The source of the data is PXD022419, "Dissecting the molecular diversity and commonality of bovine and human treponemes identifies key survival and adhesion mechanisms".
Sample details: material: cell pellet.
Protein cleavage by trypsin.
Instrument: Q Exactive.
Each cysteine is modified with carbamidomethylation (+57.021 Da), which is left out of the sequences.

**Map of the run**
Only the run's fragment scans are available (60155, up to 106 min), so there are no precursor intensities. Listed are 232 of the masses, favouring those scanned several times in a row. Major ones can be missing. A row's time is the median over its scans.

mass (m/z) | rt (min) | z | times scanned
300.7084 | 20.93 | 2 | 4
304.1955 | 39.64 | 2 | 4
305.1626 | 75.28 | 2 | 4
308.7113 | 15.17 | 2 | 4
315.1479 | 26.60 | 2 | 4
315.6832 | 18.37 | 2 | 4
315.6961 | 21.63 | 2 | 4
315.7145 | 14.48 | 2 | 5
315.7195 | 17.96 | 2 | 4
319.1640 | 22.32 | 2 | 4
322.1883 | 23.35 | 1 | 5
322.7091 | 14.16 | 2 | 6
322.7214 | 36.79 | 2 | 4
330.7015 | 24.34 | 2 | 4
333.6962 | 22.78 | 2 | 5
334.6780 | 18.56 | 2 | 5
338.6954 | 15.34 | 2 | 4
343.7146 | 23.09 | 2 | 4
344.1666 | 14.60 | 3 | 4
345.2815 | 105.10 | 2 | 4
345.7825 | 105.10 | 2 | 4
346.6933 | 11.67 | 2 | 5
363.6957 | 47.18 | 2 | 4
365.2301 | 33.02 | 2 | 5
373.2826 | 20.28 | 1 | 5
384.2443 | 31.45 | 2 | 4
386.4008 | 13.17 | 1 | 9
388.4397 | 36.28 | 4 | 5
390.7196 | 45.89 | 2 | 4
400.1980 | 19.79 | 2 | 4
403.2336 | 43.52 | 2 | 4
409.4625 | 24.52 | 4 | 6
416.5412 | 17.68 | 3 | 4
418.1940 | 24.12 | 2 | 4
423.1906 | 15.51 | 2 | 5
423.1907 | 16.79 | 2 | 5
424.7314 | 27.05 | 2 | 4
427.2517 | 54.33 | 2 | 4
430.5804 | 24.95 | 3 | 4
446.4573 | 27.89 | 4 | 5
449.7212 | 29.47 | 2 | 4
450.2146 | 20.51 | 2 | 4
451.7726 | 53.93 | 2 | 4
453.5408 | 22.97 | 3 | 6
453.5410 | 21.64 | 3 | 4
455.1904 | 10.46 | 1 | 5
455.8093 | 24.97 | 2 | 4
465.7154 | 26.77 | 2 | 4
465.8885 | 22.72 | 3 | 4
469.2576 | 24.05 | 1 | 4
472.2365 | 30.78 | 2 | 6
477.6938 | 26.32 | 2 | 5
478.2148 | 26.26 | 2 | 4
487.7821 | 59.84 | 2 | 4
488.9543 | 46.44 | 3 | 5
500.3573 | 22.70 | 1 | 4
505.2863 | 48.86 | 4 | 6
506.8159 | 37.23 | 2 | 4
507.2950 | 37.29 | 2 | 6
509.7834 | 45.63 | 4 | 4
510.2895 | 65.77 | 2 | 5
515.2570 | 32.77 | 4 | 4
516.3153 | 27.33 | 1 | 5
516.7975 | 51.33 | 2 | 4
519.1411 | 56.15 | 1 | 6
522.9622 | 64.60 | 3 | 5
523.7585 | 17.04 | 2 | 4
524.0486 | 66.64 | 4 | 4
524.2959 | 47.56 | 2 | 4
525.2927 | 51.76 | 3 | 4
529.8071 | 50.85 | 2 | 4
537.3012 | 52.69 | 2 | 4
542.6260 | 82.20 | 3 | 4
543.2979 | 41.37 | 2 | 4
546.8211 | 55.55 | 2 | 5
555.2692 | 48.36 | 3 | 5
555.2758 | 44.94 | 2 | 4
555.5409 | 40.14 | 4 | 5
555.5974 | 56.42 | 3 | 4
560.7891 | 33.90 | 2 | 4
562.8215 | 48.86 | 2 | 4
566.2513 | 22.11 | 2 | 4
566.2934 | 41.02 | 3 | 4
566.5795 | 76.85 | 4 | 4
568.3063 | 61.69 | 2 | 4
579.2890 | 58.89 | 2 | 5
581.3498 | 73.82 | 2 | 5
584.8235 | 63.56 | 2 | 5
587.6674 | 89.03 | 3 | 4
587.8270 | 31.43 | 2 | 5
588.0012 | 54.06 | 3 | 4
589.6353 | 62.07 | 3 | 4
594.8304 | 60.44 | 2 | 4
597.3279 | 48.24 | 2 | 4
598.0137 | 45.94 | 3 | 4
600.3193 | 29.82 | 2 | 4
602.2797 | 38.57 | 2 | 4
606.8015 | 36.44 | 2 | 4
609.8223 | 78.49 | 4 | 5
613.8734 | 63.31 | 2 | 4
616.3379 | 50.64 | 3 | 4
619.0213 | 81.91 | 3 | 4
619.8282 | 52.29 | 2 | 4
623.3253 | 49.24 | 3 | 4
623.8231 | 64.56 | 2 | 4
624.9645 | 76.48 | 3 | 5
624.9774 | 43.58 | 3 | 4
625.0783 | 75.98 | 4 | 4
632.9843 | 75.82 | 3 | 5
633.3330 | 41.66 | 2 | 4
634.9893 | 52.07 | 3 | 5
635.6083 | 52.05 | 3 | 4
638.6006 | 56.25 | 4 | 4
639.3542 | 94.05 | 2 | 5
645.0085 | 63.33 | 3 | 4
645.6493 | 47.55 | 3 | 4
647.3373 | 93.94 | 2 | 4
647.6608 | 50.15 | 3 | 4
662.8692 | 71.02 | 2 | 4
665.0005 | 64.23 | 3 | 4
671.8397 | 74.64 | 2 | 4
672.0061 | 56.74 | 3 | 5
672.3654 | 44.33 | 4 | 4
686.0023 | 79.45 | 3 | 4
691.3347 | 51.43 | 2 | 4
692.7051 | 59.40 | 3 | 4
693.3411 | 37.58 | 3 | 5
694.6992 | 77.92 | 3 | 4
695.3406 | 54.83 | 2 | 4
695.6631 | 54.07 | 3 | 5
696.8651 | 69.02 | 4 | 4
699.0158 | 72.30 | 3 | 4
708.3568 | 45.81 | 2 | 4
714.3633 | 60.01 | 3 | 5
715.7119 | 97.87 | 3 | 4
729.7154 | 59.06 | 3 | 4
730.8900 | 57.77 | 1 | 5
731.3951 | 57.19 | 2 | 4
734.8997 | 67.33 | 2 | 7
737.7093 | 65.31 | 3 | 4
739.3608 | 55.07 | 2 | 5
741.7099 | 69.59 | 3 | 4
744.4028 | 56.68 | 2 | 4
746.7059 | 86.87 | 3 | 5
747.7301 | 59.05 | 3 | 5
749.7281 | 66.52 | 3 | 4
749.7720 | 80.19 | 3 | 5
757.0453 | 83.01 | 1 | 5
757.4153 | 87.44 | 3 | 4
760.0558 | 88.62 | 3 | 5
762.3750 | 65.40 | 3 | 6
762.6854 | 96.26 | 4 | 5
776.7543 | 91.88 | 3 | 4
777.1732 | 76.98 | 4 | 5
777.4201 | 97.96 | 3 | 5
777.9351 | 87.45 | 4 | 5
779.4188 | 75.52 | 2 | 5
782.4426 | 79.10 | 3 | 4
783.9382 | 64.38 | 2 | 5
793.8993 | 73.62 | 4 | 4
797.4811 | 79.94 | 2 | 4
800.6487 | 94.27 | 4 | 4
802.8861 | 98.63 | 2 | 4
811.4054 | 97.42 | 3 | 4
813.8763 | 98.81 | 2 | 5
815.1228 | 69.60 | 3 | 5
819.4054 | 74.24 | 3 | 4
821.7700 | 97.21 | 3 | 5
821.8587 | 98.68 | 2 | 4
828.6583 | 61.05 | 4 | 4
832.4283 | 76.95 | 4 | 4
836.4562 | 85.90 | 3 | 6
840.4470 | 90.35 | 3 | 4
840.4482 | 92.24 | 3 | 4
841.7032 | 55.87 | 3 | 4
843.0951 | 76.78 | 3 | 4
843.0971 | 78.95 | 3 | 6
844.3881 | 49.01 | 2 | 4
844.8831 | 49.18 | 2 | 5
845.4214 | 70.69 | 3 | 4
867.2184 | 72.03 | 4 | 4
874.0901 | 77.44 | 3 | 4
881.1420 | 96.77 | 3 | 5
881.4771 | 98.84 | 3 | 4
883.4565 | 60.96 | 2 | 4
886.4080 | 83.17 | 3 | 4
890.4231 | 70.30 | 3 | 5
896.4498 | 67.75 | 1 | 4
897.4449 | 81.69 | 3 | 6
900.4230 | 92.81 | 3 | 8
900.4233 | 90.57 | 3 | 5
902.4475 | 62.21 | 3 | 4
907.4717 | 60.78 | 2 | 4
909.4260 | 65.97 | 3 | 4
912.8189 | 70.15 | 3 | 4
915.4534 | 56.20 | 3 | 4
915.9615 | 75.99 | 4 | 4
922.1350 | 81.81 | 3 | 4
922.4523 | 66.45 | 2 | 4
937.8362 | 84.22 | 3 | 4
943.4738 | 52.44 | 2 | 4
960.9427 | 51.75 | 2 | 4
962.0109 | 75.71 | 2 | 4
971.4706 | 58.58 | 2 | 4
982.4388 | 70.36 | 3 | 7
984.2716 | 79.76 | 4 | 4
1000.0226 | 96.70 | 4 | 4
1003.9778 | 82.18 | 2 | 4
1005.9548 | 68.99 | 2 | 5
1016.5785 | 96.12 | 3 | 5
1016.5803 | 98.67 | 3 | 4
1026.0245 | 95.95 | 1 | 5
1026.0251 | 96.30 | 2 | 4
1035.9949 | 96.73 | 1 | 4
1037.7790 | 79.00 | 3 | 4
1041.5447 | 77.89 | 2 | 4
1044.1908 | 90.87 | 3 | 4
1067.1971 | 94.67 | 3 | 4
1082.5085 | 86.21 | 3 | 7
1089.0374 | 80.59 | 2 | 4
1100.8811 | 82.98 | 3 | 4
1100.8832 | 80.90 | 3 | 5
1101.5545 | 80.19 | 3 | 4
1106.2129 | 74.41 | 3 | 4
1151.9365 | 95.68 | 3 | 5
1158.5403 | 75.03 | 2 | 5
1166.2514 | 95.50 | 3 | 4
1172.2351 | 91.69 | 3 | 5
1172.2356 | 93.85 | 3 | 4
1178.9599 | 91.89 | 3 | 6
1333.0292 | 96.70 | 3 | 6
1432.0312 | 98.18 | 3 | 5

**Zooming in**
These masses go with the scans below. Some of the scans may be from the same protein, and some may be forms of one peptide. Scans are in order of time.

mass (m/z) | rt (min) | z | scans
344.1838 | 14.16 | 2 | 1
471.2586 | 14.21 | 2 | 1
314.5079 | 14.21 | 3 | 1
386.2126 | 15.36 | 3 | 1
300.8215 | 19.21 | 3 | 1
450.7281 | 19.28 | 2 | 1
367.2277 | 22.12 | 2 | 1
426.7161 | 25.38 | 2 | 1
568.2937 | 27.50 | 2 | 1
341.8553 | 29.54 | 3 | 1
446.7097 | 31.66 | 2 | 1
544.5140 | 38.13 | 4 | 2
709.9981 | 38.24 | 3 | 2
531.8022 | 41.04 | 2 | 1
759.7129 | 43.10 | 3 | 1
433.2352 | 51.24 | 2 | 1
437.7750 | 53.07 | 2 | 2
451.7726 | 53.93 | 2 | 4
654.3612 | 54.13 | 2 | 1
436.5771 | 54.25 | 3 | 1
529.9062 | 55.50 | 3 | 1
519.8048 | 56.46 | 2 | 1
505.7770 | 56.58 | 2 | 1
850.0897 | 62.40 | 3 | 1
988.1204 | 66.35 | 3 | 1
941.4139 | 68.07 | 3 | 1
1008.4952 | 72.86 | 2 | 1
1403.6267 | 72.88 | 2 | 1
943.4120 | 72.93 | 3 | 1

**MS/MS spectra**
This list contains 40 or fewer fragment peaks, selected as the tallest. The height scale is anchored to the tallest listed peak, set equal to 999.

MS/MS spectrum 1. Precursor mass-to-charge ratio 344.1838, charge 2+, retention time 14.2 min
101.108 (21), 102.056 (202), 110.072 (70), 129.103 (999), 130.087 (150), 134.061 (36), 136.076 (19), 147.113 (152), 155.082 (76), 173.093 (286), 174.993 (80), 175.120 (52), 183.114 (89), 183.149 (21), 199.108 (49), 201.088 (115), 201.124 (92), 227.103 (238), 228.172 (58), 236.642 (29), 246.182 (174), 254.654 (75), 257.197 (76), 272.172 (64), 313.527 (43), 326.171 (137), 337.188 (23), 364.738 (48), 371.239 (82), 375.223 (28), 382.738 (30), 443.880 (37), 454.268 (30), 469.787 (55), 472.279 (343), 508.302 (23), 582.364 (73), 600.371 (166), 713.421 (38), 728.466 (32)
Leading candidate: no reliable match

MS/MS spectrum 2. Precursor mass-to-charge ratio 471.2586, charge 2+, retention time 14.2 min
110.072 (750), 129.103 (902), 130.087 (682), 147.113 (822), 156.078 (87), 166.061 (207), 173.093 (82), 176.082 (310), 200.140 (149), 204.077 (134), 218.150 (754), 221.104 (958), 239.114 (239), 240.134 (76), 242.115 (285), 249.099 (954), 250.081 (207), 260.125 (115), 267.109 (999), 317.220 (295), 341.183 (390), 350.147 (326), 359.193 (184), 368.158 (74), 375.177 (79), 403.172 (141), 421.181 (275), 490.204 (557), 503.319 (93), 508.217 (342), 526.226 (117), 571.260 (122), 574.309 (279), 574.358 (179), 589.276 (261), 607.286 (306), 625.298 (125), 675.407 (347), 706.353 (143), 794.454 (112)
Leading candidate: EHTASVVAK (very high)
Peak labels:
110.072 → imm. H
129.103 → y1-H2O
130.087 → y1-NH3
147.113 → y1
173.093 → int. TA
200.140 → y2-H2O
218.150 → y2
239.114 → a2
242.115 → int. TAS-H2O
249.099 → b2-H2O
260.125 → int. TAS
267.109 → b2
317.220 → y3
350.147 → b3-H2O
359.193 → int. TASV
368.158 → b3
421.181 → b4-H2O
503.319 → y5
508.217 → b5-H2O
526.226 → b5
574.358 → y6
607.286 → b6-H2O
625.298 → b6
675.407 → y7
706.353 → b7-H2O
794.454 → y8-H2O

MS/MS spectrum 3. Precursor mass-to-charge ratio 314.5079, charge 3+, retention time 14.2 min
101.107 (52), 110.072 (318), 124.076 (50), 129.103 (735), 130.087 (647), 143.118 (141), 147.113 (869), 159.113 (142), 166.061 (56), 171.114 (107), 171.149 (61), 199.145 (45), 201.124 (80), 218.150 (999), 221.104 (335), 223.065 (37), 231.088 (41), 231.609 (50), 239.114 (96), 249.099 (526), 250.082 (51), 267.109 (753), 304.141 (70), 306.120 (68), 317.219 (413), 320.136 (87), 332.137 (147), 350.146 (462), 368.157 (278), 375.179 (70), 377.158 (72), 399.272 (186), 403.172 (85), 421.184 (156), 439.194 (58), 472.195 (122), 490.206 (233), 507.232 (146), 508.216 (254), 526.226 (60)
The same neutral mass as scan 2, at another charge and at about the same time. Recurring here: that scan's b2, b3, b5, y1, y2 and y3.
Leading candidate: EHTASVVAK (very high)
Peak labels:
101.107 → imm. K
110.072 → imm. H
129.103 → y1-H2O
130.087 → y1-NH3
143.118 → int. VA-CO
147.113 → y1
159.113 → y3++
171.114 → int. VA
171.149 → int. VV-CO
199.145 → int. VV
201.124 → y2-NH3
218.150 → y2
239.114 → a2
249.099 → b2-H2O
267.109 → b2
317.219 → y3
350.146 → b3-H2O
368.157 → b3
421.184 → b4-H2O
439.194 → b4
508.216 → b5-H2O
526.226 → b5

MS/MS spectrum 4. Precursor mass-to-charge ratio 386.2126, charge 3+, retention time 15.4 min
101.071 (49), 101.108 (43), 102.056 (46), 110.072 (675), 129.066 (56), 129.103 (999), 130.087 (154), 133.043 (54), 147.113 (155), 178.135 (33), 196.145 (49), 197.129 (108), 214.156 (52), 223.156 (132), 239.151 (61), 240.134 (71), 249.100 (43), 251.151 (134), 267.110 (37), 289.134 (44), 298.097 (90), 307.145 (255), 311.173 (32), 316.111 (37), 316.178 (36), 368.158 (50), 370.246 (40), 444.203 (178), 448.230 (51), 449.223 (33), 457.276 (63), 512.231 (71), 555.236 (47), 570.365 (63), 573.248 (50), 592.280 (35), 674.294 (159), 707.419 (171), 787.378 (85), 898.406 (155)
Leading candidate: IKQLTEHCK (very high)
Peak labels:
101.071 → imm. Q
101.108 → imm. K
102.056 → imm. E
110.072 → imm. H
129.103 → y1-H2O
130.087 → y1-NH3
133.043 → imm. C(cam)
147.113 → y1
249.100 → int. EH-H2O
267.110 → int. EH
289.134 → y2-H2O
298.097 → int. HC
307.145 → y2
368.158 → int. TEH
370.246 → b3
444.203 → y3
555.236 → y4-H2O
573.248 → y4
674.294 → y5
787.378 → y6
898.406 → y7-NH3

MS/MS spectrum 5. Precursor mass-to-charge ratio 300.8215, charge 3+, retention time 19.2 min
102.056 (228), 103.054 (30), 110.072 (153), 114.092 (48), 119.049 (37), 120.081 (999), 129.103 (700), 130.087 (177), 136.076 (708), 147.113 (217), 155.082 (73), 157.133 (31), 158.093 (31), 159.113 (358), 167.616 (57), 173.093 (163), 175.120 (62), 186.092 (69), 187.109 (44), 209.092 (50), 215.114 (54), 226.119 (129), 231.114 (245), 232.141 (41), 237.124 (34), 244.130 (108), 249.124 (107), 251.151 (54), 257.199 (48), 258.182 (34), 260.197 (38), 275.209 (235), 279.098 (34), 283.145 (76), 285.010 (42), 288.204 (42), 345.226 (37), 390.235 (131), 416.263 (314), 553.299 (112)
Leading candidate: AEFYDKK (high)
Peak labels:
102.056 → imm. E
120.081 → imm. F
129.103 → y1-H2O
130.087 → y1-NH3
136.076 → imm. Y
147.113 → y1
173.093 → a2
187.109 → y3-NH3++
244.130 → int. DK
257.199 → y2-H2O
258.182 → y2-NH3
275.209 → y2
279.098 → int. YD
390.235 → y3
553.299 → y4

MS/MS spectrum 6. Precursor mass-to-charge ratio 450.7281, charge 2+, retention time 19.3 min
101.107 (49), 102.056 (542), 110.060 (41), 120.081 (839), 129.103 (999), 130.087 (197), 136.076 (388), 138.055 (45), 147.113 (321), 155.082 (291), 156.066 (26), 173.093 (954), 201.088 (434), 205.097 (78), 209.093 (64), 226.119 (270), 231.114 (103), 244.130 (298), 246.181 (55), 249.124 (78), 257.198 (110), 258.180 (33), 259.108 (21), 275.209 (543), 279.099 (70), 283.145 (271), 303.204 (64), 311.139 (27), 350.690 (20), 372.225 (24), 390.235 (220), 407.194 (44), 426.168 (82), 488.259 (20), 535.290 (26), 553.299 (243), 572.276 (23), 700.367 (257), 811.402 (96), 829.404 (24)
Same neutral mass as scan 5, in a different charge state and at about the same time. Shared peaks include scan 5's y1, y2, y3 and y4.
Leading candidate: AEFYDKK (very high)
Peak labels:
101.107 → imm. K
102.056 → imm. E
120.081 → imm. F
129.103 → y1-H2O
130.087 → y1-NH3
136.076 → imm. Y
147.113 → y1
173.093 → a2
201.088 → b2
244.130 → int. DK
257.198 → y2-H2O
258.180 → y2-NH3
275.209 → y2
279.099 → int. YD
283.145 → int. FY-CO
311.139 → int. FY
350.690 → y5++
372.225 → y3-H2O
390.235 → y3
407.194 → int. YDK
426.168 → int. FYD
535.290 → y4-H2O
553.299 → y4
700.367 → y5
811.402 → y6-H2O
829.404 → y6

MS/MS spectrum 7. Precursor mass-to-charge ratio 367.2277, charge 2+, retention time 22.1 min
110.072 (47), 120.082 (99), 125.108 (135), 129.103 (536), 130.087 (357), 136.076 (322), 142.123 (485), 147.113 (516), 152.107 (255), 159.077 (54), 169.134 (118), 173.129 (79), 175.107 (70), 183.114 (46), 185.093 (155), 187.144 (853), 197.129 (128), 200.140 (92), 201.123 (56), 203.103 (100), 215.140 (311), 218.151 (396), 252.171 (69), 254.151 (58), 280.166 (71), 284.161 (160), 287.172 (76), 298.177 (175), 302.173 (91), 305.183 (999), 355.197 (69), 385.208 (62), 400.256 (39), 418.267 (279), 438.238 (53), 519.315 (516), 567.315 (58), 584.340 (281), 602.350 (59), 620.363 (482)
Leading candidate: LTTLSAK (very high)
Peak labels:
129.103 → y1-H2O
130.087 → y1-NH3
147.113 → y1
159.077 → int. SA
175.107 → int. TT-CO
185.093 → int. TT-H2O
187.144 → a2
197.129 → b2-H2O
200.140 → y2-H2O
201.123 → y2-NH3
203.103 → int. TT
215.140 → b2
218.151 → y2
287.172 → y3-H2O
298.177 → b3-H2O
302.173 → y6-NH3++
305.183 → y3
400.256 → y4-H2O
418.267 → y4
519.315 → y5
602.350 → y6-H2O
620.363 → y6

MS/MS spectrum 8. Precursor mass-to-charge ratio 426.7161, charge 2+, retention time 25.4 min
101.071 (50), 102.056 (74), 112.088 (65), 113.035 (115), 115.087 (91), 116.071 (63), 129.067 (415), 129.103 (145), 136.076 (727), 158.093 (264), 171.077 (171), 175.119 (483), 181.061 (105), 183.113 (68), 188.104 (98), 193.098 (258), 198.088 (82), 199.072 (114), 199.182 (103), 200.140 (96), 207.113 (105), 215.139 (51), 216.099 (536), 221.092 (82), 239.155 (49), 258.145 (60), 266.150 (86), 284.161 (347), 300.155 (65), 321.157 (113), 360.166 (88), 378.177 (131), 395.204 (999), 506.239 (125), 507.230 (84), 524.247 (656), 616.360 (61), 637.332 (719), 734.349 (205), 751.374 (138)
Leading candidate: TNLEGYR (very high)
Peak labels:
102.056 → imm. E
112.088 → imm. R-NH3
136.076 → imm. Y
158.093 → y1-NH3
175.119 → y1
188.104 → a2
193.098 → int. GY-CO
198.088 → b2-H2O
199.072 → b2-NH3
216.099 → b2
221.092 → int. GY
300.155 → int. LEG
321.157 → y2-NH3
378.177 → y3-NH3
395.204 → y3
506.239 → y4-H2O
524.247 → y4
637.332 → y5
734.349 → y6-NH3
751.374 → y6

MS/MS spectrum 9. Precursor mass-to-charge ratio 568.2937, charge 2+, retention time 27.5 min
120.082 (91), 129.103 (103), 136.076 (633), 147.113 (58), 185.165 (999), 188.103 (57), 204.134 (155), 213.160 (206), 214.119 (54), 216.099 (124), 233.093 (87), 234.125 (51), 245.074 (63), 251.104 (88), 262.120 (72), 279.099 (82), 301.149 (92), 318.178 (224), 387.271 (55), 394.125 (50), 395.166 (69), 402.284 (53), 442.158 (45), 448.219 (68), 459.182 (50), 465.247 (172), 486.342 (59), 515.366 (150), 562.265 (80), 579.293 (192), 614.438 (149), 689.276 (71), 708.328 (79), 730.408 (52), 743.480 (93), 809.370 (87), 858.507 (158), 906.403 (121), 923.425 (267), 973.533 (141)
Leading candidate: IVNTENFNGK (very high)
Peak labels:
120.082 → imm. F
129.103 → y1-H2O
147.113 → y1
185.165 → a2
188.103 → int. NT-CO
204.134 → y2
213.160 → b2
214.119 → int. VN
216.099 → int. NT
234.125 → int. NF-CO
262.120 → int. NF
301.149 → y3-NH3
318.178 → y3
448.219 → y4-NH3
459.182 → int. NTEN
465.247 → y4
562.265 → y5-NH3
579.293 → y5
708.328 → y6
809.370 → y7
906.403 → y8-NH3
923.425 → y8
Probable co-eluting peptide: YDDEVIVRK, charge 2, m/z 568.80; its peaks: b2 279.099, b3 394.125, y3 402.284, y4 515.366, y5 614.438, y6 743.480, y7 858.507, y8 973.533

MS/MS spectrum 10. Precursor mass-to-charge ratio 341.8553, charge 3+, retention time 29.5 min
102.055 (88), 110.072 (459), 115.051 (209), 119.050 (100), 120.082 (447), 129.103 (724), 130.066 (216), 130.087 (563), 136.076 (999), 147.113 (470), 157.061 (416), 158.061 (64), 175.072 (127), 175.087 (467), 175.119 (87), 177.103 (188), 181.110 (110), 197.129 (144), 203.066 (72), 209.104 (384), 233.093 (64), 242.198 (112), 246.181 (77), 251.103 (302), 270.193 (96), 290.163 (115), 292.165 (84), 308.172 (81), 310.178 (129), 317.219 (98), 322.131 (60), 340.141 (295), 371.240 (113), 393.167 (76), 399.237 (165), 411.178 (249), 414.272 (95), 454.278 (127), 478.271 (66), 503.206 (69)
Leading candidate: RIELSDYK (high)
Peak labels:
102.055 → imm. E
129.103 → y1-H2O
130.087 → y1-NH3
136.076 → imm. Y
147.113 → y1
242.198 → a2
270.193 → b2
292.165 → y2-H2O
310.178 → y2
371.240 → a3
399.237 → b3

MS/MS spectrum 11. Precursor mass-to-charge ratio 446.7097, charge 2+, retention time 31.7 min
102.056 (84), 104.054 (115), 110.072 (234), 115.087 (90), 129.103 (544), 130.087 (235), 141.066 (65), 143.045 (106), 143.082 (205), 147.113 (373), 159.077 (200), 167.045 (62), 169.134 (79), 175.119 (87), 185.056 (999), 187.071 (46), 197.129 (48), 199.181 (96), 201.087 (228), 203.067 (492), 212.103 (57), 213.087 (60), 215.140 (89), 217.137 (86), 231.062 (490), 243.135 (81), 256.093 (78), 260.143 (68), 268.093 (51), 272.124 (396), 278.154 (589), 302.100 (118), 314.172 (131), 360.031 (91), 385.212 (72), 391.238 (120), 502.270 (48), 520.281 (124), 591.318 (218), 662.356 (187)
Leading candidate: DDAAEIMK (very high)
Peak labels:
102.056 → imm. E
104.054 → imm. M
115.087 → int. AA-CO
129.103 → y1-H2O
130.087 → y1-NH3
143.082 → int. AA
147.113 → y1
159.077 → int. DA-CO
187.071 → int. DA
201.087 → int. AE
203.067 → a2
215.140 → int. EI-CO
231.062 → b2
243.135 → int. EI
260.143 → y2-H2O
272.124 → int. AAE
278.154 → y2
302.100 → b3
314.172 → int. AEI
385.212 → int. AAEI
391.238 → y3
502.270 → y4-H2O
520.281 → y4
591.318 → y5
662.356 → y6

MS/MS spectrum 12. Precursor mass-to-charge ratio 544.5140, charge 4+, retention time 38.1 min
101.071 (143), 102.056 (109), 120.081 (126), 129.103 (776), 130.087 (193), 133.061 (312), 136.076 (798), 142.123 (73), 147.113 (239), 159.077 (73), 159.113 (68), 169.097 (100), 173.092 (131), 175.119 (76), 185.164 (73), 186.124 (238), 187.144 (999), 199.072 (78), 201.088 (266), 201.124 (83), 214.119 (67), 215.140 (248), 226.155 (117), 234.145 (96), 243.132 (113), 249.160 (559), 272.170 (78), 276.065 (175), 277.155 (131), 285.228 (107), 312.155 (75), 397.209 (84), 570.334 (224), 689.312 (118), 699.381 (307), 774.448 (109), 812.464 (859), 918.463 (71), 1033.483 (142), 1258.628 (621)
Leading candidate: DCNVIESVPKDTKYEYSK (high)
Peak labels:
102.056 → imm. E
129.103 → y1-H2O
130.087 → y1-NH3
136.076 → imm. Y
147.113 → y1
234.145 → y2
276.065 → b2
397.209 → y3
689.312 → y5
918.463 → y7
1033.483 → y8
1258.628 → y10

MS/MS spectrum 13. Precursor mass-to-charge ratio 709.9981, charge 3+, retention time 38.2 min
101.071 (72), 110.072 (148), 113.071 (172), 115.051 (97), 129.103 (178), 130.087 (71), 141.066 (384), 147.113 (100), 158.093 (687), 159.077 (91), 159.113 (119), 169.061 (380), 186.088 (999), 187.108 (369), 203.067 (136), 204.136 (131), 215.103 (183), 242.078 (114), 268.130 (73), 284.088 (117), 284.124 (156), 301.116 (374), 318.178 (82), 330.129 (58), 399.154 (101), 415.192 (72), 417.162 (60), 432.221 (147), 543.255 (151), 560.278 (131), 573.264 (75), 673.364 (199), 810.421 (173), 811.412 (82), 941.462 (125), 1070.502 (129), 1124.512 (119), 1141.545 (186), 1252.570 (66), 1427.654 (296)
Leading candidate: NADVDSVGTQAEMHLQNNGK (very high)
Peak labels:
101.071 → imm. Q
110.072 → imm. H
129.103 → y1-H2O
130.087 → y1-NH3
141.066 → int. GT-H2O
147.113 → y1
158.093 → a2
159.077 → int. GT
169.061 → b2-NH3
186.088 → b2
187.108 → y2-NH3
203.067 → int. DS
204.136 → y2
215.103 → int. DV
284.088 → b3-NH3
301.116 → b3
318.178 → y3
330.129 → int. DVD
415.192 → y4-NH3
417.162 → int. DVDS
432.221 → y4
543.255 → y5-NH3
560.278 → y5
673.364 → y6
810.421 → y7
941.462 → y8
1070.502 → y9
1124.512 → y10-NH3
1141.545 → y10
1252.570 → y11-NH3

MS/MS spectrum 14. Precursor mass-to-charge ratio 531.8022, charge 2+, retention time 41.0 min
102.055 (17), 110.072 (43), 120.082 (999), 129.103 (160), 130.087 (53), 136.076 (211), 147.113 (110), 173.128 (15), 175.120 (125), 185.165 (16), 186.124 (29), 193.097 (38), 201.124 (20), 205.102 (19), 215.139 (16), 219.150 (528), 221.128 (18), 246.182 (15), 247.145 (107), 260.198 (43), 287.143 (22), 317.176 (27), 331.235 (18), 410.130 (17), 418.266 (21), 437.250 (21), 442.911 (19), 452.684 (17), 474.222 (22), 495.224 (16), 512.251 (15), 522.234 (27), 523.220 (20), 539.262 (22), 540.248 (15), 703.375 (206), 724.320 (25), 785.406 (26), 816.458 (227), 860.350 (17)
Leading candidate: FVLGNNSALK (very high)
Peak labels:
120.082 → imm. F
129.103 → y1-H2O
130.087 → y1-NH3
147.113 → y1
219.150 → a2
247.145 → b2
260.198 → y2
331.235 → y3
418.266 → y4
703.375 → y7
816.458 → y8

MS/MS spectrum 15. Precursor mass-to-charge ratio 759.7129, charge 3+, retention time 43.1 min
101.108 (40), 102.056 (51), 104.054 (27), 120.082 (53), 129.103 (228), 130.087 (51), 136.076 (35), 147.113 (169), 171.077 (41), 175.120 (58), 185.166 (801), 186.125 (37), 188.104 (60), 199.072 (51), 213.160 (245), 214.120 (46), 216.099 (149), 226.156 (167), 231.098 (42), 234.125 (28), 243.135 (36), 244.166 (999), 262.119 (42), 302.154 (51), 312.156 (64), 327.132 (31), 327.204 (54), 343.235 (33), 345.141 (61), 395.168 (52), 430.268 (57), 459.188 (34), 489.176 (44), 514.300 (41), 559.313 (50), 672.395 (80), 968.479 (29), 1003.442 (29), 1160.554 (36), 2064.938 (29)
Leading candidate: IVNTENFNGKDCNVIESVPK (high)
Peak labels:
101.108 → imm. K
102.056 → imm. E
120.082 → imm. F
129.103 → y1-H2O
130.087 → y1-NH3
147.113 → y1
185.166 → a2
186.125 → int. GK
188.104 → int. NT-CO
213.160 → b2
214.120 → int. VN
216.099 → int. NT
226.156 → y2-H2O
231.098 → int. TE
234.125 → int. NF-CO
243.135 → int. IE
244.166 → y2
262.119 → int. NF
327.132 → int. NTE-H2O
327.204 → b3
343.235 → y3
345.141 → int. NTE
430.268 → y4
459.188 → int. NTEN
489.176 → int. DCNV
559.313 → y5
672.395 → y6

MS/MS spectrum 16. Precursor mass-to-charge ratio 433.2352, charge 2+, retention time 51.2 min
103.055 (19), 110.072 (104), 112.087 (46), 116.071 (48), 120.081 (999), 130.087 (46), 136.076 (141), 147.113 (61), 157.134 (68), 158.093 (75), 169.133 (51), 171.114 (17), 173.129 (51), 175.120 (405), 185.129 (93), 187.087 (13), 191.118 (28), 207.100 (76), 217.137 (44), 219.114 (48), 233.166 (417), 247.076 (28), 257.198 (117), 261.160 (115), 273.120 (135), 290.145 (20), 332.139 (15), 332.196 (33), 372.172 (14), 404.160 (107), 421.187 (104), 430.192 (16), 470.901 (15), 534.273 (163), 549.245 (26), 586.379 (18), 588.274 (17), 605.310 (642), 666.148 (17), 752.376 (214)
Leading candidate: LFALMDR (very high)
Peak labels:
112.087 → imm. R-NH3
120.081 → imm. F
157.134 → int. AL-CO
158.093 → y1-NH3
175.120 → y1
185.129 → int. AL
191.118 → int. FA-CO
219.114 → int. FA
233.166 → a2
247.076 → int. MD
261.160 → b2
273.120 → y2-NH3
290.145 → y2
332.196 → b3
404.160 → y3-NH3
421.187 → y3
534.273 → y4
605.310 → y5
752.376 → y6

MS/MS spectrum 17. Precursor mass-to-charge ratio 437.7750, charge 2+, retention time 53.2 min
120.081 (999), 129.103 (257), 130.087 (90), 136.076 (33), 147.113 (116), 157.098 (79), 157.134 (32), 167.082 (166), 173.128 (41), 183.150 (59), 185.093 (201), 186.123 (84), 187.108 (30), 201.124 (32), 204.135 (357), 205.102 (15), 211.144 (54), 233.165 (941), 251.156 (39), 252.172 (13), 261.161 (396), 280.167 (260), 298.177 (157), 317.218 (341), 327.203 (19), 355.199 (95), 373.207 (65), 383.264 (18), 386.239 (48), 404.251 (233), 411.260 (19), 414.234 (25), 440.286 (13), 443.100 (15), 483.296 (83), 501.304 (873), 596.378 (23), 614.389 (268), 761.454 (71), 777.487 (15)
Leading candidate: IFLPSLGK (very high)
Peak labels:
120.081 → imm. F
129.103 → y1-H2O
130.087 → y1-NH3
147.113 → y1
157.098 → int. PS-CO
167.082 → int. PS-H2O
173.128 → int. SL-CO
183.150 → int. LP-CO
185.093 → int. PS
186.123 → y2-H2O
187.108 → y2-NH3
201.124 → int. SL
204.135 → y2
211.144 → int. LP
233.165 → a2
251.156 → y5++
261.161 → b2
280.167 → int. LPS-H2O
298.177 → int. LPS
317.218 → y3
355.199 → int. PSLG
386.239 → y4-H2O
404.251 → y4
411.260 → int. LPSL
483.296 → y5-H2O
501.304 → y5
596.378 → y6-H2O
614.389 → y6
761.454 → y7

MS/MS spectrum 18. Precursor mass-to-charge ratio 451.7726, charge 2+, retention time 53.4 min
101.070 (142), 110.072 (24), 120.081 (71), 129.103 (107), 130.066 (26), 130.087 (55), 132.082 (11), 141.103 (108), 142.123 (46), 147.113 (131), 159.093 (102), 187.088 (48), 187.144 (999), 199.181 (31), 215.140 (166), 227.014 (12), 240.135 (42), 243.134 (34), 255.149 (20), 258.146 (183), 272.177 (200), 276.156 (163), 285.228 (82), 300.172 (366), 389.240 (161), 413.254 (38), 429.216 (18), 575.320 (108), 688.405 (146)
Leading candidate: TLLWIEK (very high)
Peak labels:
129.103 → y1-H2O
130.087 → y1-NH3
147.113 → y1
159.093 → imm. W
187.144 → a2
215.140 → b2
243.134 → int. IE
258.146 → y2-H2O
272.177 → int. LW-CO
276.156 → y2
300.172 → int. LW
389.240 → y3
413.254 → int. LLW
429.216 → int. WIE
575.320 → y4
688.405 → y5

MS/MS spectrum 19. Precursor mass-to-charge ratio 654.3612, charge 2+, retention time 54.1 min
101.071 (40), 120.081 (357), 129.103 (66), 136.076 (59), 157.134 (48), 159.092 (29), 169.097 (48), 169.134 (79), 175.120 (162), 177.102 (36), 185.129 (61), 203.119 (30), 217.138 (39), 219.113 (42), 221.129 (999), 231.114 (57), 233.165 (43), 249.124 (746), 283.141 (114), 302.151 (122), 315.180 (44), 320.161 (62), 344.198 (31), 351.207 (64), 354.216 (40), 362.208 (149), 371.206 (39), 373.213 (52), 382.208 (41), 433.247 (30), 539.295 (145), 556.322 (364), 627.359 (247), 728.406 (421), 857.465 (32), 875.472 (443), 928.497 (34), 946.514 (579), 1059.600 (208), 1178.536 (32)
Leading candidate: TFIAFTAPANVR (very high)
Peak labels:
120.081 → imm. F
157.134 → int. IA-CO
169.097 → int. AP
175.120 → y1
185.129 → int. IA
219.113 → int. AF
221.129 → a2
231.114 → b2-H2O
249.124 → b2
283.141 → int. PAN
302.151 → int. AFT-H2O
320.161 → int. AFT
344.198 → b3-H2O
362.208 → b3
371.206 → y3-NH3
382.208 → int. PANV
433.247 → b4
539.295 → y5-NH3
556.322 → y5
627.359 → y6
728.406 → y7
857.465 → y8-H2O
875.472 → y8
928.497 → y9-H2O
946.514 → y9
1059.600 → y10

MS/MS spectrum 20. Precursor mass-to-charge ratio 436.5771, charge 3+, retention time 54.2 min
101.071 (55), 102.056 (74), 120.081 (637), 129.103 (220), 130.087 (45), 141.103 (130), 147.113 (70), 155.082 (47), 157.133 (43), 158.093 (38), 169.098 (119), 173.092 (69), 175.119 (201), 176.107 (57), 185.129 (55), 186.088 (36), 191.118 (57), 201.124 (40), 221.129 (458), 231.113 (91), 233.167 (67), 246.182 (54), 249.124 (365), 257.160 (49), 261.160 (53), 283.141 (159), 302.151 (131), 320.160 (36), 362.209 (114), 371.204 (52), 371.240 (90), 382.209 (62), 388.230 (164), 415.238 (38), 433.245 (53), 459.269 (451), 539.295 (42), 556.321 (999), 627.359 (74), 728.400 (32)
Same neutral mass as scan 19, in a different charge state and at about the same time. Recurring here: scan 19's b2, b3, b4, y1, y5, y6 and y7.
Leading candidate: TFIAFTAPANVR (very high)
Peak labels:
120.081 → imm. F
141.103 → int. AP-CO
155.082 → int. TA-H2O
157.133 → int. IA-CO
158.093 → y1-NH3
169.098 → int. AP
173.092 → int. TA
175.119 → y1
185.129 → int. IA
186.088 → int. AN
221.129 → a2
231.113 → b2-H2O
233.167 → int. FI-CO
249.124 → b2
257.160 → y2-NH3
261.160 → int. FI
283.141 → int. PAN
302.151 → int. AFT-H2O
320.160 → int. AFT
362.209 → b3
371.204 → y3-NH3
382.209 → int. PANV
388.230 → y3
415.238 → b4-H2O
433.245 → b4
459.269 → y4
539.295 → y5-NH3
556.321 → y5
627.359 → y6
728.400 → y7

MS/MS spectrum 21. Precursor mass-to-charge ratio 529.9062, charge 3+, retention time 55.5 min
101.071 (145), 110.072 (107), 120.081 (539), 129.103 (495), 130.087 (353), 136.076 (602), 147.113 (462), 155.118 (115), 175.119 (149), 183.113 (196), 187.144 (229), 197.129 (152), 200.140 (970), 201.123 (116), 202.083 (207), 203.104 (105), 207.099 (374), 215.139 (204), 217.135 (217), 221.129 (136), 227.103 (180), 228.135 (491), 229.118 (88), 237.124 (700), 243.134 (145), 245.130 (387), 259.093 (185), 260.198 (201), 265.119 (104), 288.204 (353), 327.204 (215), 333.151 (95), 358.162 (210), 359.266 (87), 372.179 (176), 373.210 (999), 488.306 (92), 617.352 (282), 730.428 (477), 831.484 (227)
Leading candidate: unknown

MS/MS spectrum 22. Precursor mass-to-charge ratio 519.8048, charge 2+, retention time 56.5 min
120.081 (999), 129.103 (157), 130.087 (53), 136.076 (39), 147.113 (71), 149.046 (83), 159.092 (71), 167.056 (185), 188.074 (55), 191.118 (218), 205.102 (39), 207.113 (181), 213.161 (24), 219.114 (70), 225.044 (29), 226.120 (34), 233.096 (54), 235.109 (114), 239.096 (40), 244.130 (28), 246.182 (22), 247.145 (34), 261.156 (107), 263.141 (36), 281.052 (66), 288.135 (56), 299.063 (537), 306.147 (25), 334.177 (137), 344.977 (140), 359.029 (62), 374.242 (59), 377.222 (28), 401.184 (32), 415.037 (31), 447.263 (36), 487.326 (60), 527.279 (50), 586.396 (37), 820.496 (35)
Leading candidate: FASFVLLNK (very high)
Peak labels:
120.081 → imm. F
129.103 → y1-H2O
130.087 → y1-NH3
147.113 → y1
191.118 → a2
207.113 → int. SF-CO
213.161 → int. VL
219.114 → b2
235.109 → int. SF
244.130 → y2-NH3
247.145 → int. FV
261.156 → y2
288.135 → b3-H2O
306.147 → b3
334.177 → int. SFV
374.242 → y3
447.263 → int. SFVL
487.326 → y4
586.396 → y5
820.496 → y7

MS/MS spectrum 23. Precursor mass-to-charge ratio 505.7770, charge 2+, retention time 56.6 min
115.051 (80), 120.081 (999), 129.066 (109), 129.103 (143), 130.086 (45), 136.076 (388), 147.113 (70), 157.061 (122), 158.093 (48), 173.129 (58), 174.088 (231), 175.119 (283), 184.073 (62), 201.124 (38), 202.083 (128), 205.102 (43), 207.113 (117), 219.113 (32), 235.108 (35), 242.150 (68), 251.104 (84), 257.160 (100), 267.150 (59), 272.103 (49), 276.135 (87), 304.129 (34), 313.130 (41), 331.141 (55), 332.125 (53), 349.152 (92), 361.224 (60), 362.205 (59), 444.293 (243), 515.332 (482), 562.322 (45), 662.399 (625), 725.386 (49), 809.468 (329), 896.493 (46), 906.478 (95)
Leading candidate: NSFFAGLVR (very high)
Peak labels:
120.081 → imm. F
129.066 → int. AG
158.093 → y1-NH3
174.088 → a2
175.119 → y1
184.073 → b2-H2O
202.083 → b2
207.113 → int. SF-CO
219.113 → int. FA
235.108 → int. SF
242.150 → int. AGL
257.160 → y2-NH3
276.135 → int. FAG
331.141 → b3-H2O
332.125 → b3-NH3
349.152 → b3
444.293 → y4
515.332 → y5
662.399 → y6
809.468 → y7
896.493 → y8

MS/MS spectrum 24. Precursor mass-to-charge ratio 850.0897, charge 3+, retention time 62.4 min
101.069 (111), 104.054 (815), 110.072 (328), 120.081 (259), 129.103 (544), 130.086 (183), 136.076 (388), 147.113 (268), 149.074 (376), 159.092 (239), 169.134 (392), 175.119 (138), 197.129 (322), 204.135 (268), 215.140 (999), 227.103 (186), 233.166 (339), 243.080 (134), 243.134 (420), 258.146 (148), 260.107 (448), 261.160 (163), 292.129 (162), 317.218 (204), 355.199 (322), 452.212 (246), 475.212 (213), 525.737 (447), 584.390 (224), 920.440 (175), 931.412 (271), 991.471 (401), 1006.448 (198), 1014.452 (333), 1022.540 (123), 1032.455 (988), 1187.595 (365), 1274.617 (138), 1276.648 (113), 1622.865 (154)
Leading candidate: MQYNM[+15.9949]EIPEKVFTAQYLELGK (high)
Peak labels:
104.054 → imm. M
120.081 → imm. F
129.103 → y1-H2O
130.086 → y1-NH3
136.076 → imm. Y
147.113 → y1
204.135 → y2
243.080 → b2-NH3
260.107 → b2
317.218 → y3
355.199 → int. PEK
1622.865 → y14

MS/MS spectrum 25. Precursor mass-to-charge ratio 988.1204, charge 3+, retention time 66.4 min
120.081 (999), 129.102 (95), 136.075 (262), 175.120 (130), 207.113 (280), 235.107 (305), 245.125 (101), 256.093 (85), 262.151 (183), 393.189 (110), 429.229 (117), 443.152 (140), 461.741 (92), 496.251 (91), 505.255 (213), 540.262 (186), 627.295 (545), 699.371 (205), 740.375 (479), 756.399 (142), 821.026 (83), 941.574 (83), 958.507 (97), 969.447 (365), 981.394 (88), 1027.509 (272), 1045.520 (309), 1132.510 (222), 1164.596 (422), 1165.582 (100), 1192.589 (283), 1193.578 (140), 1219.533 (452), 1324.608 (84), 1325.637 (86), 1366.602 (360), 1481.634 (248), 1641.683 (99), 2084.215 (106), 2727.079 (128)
Leading candidate: RIAGATEGTTSFMGTDFSYNDISFMSR (very high)
Peak labels:
120.081 → imm. F
136.075 → imm. Y
175.120 → y1
207.113 → int. SF-CO
235.107 → int. SF
245.125 → y2-NH3
262.151 → y2
393.189 → y3
429.229 → b9++
540.262 → y4
627.295 → y5
699.371 → b7
740.375 → y6
756.399 → b8
958.507 → b10
969.447 → y8
1027.509 → b11-H2O
1045.520 → b11
1132.510 → y9
1164.596 → a12
1192.589 → b12
1219.533 → y10
1366.602 → y11
1481.634 → y12

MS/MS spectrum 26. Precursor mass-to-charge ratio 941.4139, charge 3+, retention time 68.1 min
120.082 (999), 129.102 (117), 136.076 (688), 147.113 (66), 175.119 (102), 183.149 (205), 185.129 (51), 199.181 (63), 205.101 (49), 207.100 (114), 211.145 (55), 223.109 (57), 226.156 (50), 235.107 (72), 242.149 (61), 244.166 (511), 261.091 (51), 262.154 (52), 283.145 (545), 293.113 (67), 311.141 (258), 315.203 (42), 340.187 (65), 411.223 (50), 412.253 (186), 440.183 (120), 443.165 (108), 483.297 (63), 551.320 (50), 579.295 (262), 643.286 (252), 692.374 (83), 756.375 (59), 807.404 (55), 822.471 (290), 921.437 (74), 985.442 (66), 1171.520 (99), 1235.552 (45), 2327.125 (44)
Leading candidate: IAGATEGTTSFMGTDFSYNDISFM[+15.9949]SR (high)
Peak labels:
120.082 → imm. F
136.076 → imm. Y
175.119 → y1
185.129 → b2
242.149 → b3
262.154 → y2
643.286 → y5
692.374 → y6-CH4SO
756.375 → y6
807.404 → y7-CH4SO
985.442 → y8
1235.552 → y10
Probable co-eluting peptide: FYEYIYDRDSQMEFLPIEAPAPK, charge 3, m/z 941.45; its peaks: y1 147.113, y2 244.166, b2 311.141, y3 315.203, b3 440.183, y5 483.297, y8 822.471

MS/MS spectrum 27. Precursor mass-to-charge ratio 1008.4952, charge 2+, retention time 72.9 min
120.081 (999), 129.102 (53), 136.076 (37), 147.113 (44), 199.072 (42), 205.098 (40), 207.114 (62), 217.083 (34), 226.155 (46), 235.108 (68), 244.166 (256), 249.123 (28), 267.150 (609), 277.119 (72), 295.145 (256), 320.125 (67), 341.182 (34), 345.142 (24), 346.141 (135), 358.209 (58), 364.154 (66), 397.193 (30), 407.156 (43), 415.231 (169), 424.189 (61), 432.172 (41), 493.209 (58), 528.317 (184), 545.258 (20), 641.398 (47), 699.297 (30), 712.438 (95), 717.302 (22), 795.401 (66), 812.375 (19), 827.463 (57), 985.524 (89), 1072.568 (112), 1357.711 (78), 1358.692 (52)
Leading candidate: unknown

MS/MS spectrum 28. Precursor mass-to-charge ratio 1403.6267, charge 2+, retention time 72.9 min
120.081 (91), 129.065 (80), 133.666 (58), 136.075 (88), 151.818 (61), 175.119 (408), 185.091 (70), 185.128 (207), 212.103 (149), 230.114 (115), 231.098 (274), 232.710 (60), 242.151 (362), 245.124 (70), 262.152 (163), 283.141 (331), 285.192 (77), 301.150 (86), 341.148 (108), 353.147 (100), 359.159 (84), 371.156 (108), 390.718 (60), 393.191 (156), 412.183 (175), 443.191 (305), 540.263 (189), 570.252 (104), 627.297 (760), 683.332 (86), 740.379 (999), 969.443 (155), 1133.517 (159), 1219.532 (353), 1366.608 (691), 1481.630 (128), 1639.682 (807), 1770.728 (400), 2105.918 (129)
Against scan 26, this peptide measures about 15.98 Da lighter. Shared peaks include that scan's b2, b3, y1 and y2. Shifted by that mass: scan 26's y5 to 627.297, y6 to 740.379, y8 to 969.443.
Leading candidate: IAGATEGTTSFMGTDFSYNDISFMSR (very high)
Peak labels:
120.081 → imm. F
129.065 → int. AG
136.075 → imm. Y
175.119 → y1
185.128 → b2
212.103 → int. GAT-H2O
230.114 → int. GAT
231.098 → int. TE
242.151 → b3
245.124 → y2-NH3
262.152 → y2
301.150 → int. AGAT
359.159 → int. GATE
393.191 → y3
540.263 → y4
627.297 → y5
683.332 → b8-H2O
740.379 → y6
969.443 → y8
1219.532 → y10
1366.608 → y11
1481.630 → y12
1639.682 → y14
1770.728 → y15
2105.918 → y18

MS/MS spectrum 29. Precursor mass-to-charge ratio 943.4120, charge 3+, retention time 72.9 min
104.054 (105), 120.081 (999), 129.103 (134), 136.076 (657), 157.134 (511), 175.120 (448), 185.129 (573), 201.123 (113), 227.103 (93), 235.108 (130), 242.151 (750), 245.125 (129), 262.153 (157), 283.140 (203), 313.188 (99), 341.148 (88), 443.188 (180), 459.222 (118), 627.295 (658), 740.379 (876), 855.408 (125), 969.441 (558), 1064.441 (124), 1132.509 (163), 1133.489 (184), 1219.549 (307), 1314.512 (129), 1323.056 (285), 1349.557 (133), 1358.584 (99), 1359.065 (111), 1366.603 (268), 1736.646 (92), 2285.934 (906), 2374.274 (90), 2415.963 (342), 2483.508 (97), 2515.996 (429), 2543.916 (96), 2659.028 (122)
Against scan 28, this peptide measures about 21.98 Da heavier. Shared peaks include scan 28's b3, y1, y2, y5, y6, y8, y10 and y11.
Leading candidate: IAGATEGTTSFMGTDFSYNDISFMSR + a sodium ion in place of a proton (+21.982 Da) (site open) (high)
Peak labels:
104.054 → imm. M
120.081 → imm. F
136.076 → imm. Y
157.134 → a2
175.120 → y1
185.129 → b2
201.123 → int. IS
235.108 → int. SF
242.151 → b3
245.125 → y2-NH3
262.153 → y2
313.188 → b4
627.295 → y5
740.379 → y6
855.408 → y7
969.441 → y8
1064.441 → y18++
1132.509 → y9
1219.549 → y10
1366.603 → y11
2285.934 → y20
2515.996 → y22

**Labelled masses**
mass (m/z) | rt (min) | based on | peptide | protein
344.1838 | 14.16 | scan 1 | unlabelled | -
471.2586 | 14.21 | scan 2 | EHTASVVAK | rpsO
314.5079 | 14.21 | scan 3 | EHTASVVAK | rpsO
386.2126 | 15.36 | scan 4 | IKQLTEHCK | rpsO
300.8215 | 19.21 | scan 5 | AEFYDKK | Outer membrane lipoprotein-sorting protein (A0AAE6ITR9)
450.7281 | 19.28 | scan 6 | AEFYDKK | Outer membrane lipoprotein-sorting protein (A0AAE6ITR9)
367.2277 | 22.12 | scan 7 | LTTLSAK | Outer membrane lipoprotein-sorting protein (A0AAE6ITR9)
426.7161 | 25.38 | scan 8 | TNLEGYR | rpsO
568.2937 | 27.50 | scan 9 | IVNTENFNGK | Outer membrane lipoprotein-sorting protein (A0AAE6ITR9)
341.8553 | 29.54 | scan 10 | RIELSDYK | Outer membrane lipoprotein-sorting protein (A0AAE6ITR9)
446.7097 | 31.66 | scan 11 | DDAAEIMK | Outer membrane lipoprotein-sorting protein (A0AAE6ITR9)
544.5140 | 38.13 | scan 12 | DCNVIESVPKDTKYEYSK | Outer membrane lipoprotein-sorting protein (A0AAE6ITR9)
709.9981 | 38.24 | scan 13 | NADVDSVGTQAEMHLQNNGK | Outer membrane lipoprotein-sorting protein (A0AAE6ITR9)
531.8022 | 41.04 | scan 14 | FVLGNNSALK | DUF4954 family protein (A0AAE6ITQ0)
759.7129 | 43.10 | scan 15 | IVNTENFNGKDCNVIESVPK | Outer membrane lipoprotein-sorting protein (A0AAE6ITR9)
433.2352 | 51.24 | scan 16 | LFALMDR | DUF4954 family protein (A0AAE6ITQ0)
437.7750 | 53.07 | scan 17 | IFLPSLGK | Outer membrane lipoprotein-sorting protein (A0AAE6ITR9)
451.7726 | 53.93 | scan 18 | TLLWIEK | Outer membrane lipoprotein-sorting protein (A0AAE6ITR9)
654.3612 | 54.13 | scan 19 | TFIAFTAPANVR | Outer membrane lipoprotein-sorting protein (A0AAE6ITR9)
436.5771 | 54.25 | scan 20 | TFIAFTAPANVR | Outer membrane lipoprotein-sorting protein (A0AAE6ITR9)
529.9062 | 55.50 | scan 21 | unlabelled | -
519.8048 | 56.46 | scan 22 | FASFVLLNK | DUF4954 family protein (A0AAE6ITQ0)
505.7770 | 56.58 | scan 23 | NSFFAGLVR | DUF4954 family protein (A0AAE6ITQ0)
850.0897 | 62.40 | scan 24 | MQYNM[+15.9949]EIPEKVFTAQYLELGK | Outer membrane lipoprotein-sorting protein (A0AAE6ITR9)
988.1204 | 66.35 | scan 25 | RIAGATEGTTSFMGTDFSYNDISFMSR | Outer membrane lipoprotein-sorting protein (A0AAE6ITR9)
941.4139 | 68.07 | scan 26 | IAGATEGTTSFMGTDFSYNDISFM[+15.9949]SR | Outer membrane lipoprotein-sorting protein (A0AAE6ITR9)
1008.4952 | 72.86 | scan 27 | unlabelled | -
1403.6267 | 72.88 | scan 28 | IAGATEGTTSFMGTDFSYNDISFMSR | Outer membrane lipoprotein-sorting protein (A0AAE6ITR9)
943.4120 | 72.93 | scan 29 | IAGATEGTTSFMGTDFSYNDISFMSR plus a sodium ion in place of a proton (+21.982 Da), site not determined | Outer membrane lipoprotein-sorting protein (A0AAE6ITR9)

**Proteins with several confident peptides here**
- Scans 2, 3, 4 and 8: 3 peptides of Small ribosomal subunit protein uS15 (rpsO, A0A0B7GVZ7, Treponema phagedenis). These scans cover residues 6-14, 36-44 and 73-79 of its 89 residues.
- Scans 5, 6, 7, 9, 10, 11, 12, 13, 15, 17, 18, 19, 20, 24, 25, 26, 28 and 29: 14 peptides of Outer membrane lipoprotein-sorting protein (FUT82_07070, A0AAE6ITR9, Treponema phagedenis). These scans cover residues 21-28, 33-52, 73-84, 102-109, 112-138, 147-181, 189-195, 201-208, 221-227 and 237-257 of its 257 residues.
- Scans 14, 16, 22 and 23: 4 peptides of DUF4954 family protein (FUT82_06835, A0AAE6ITQ0, Treponema phagedenis). These scans cover residues 84-92, 302-311, 400-408 and 598-604 of its 726 residues.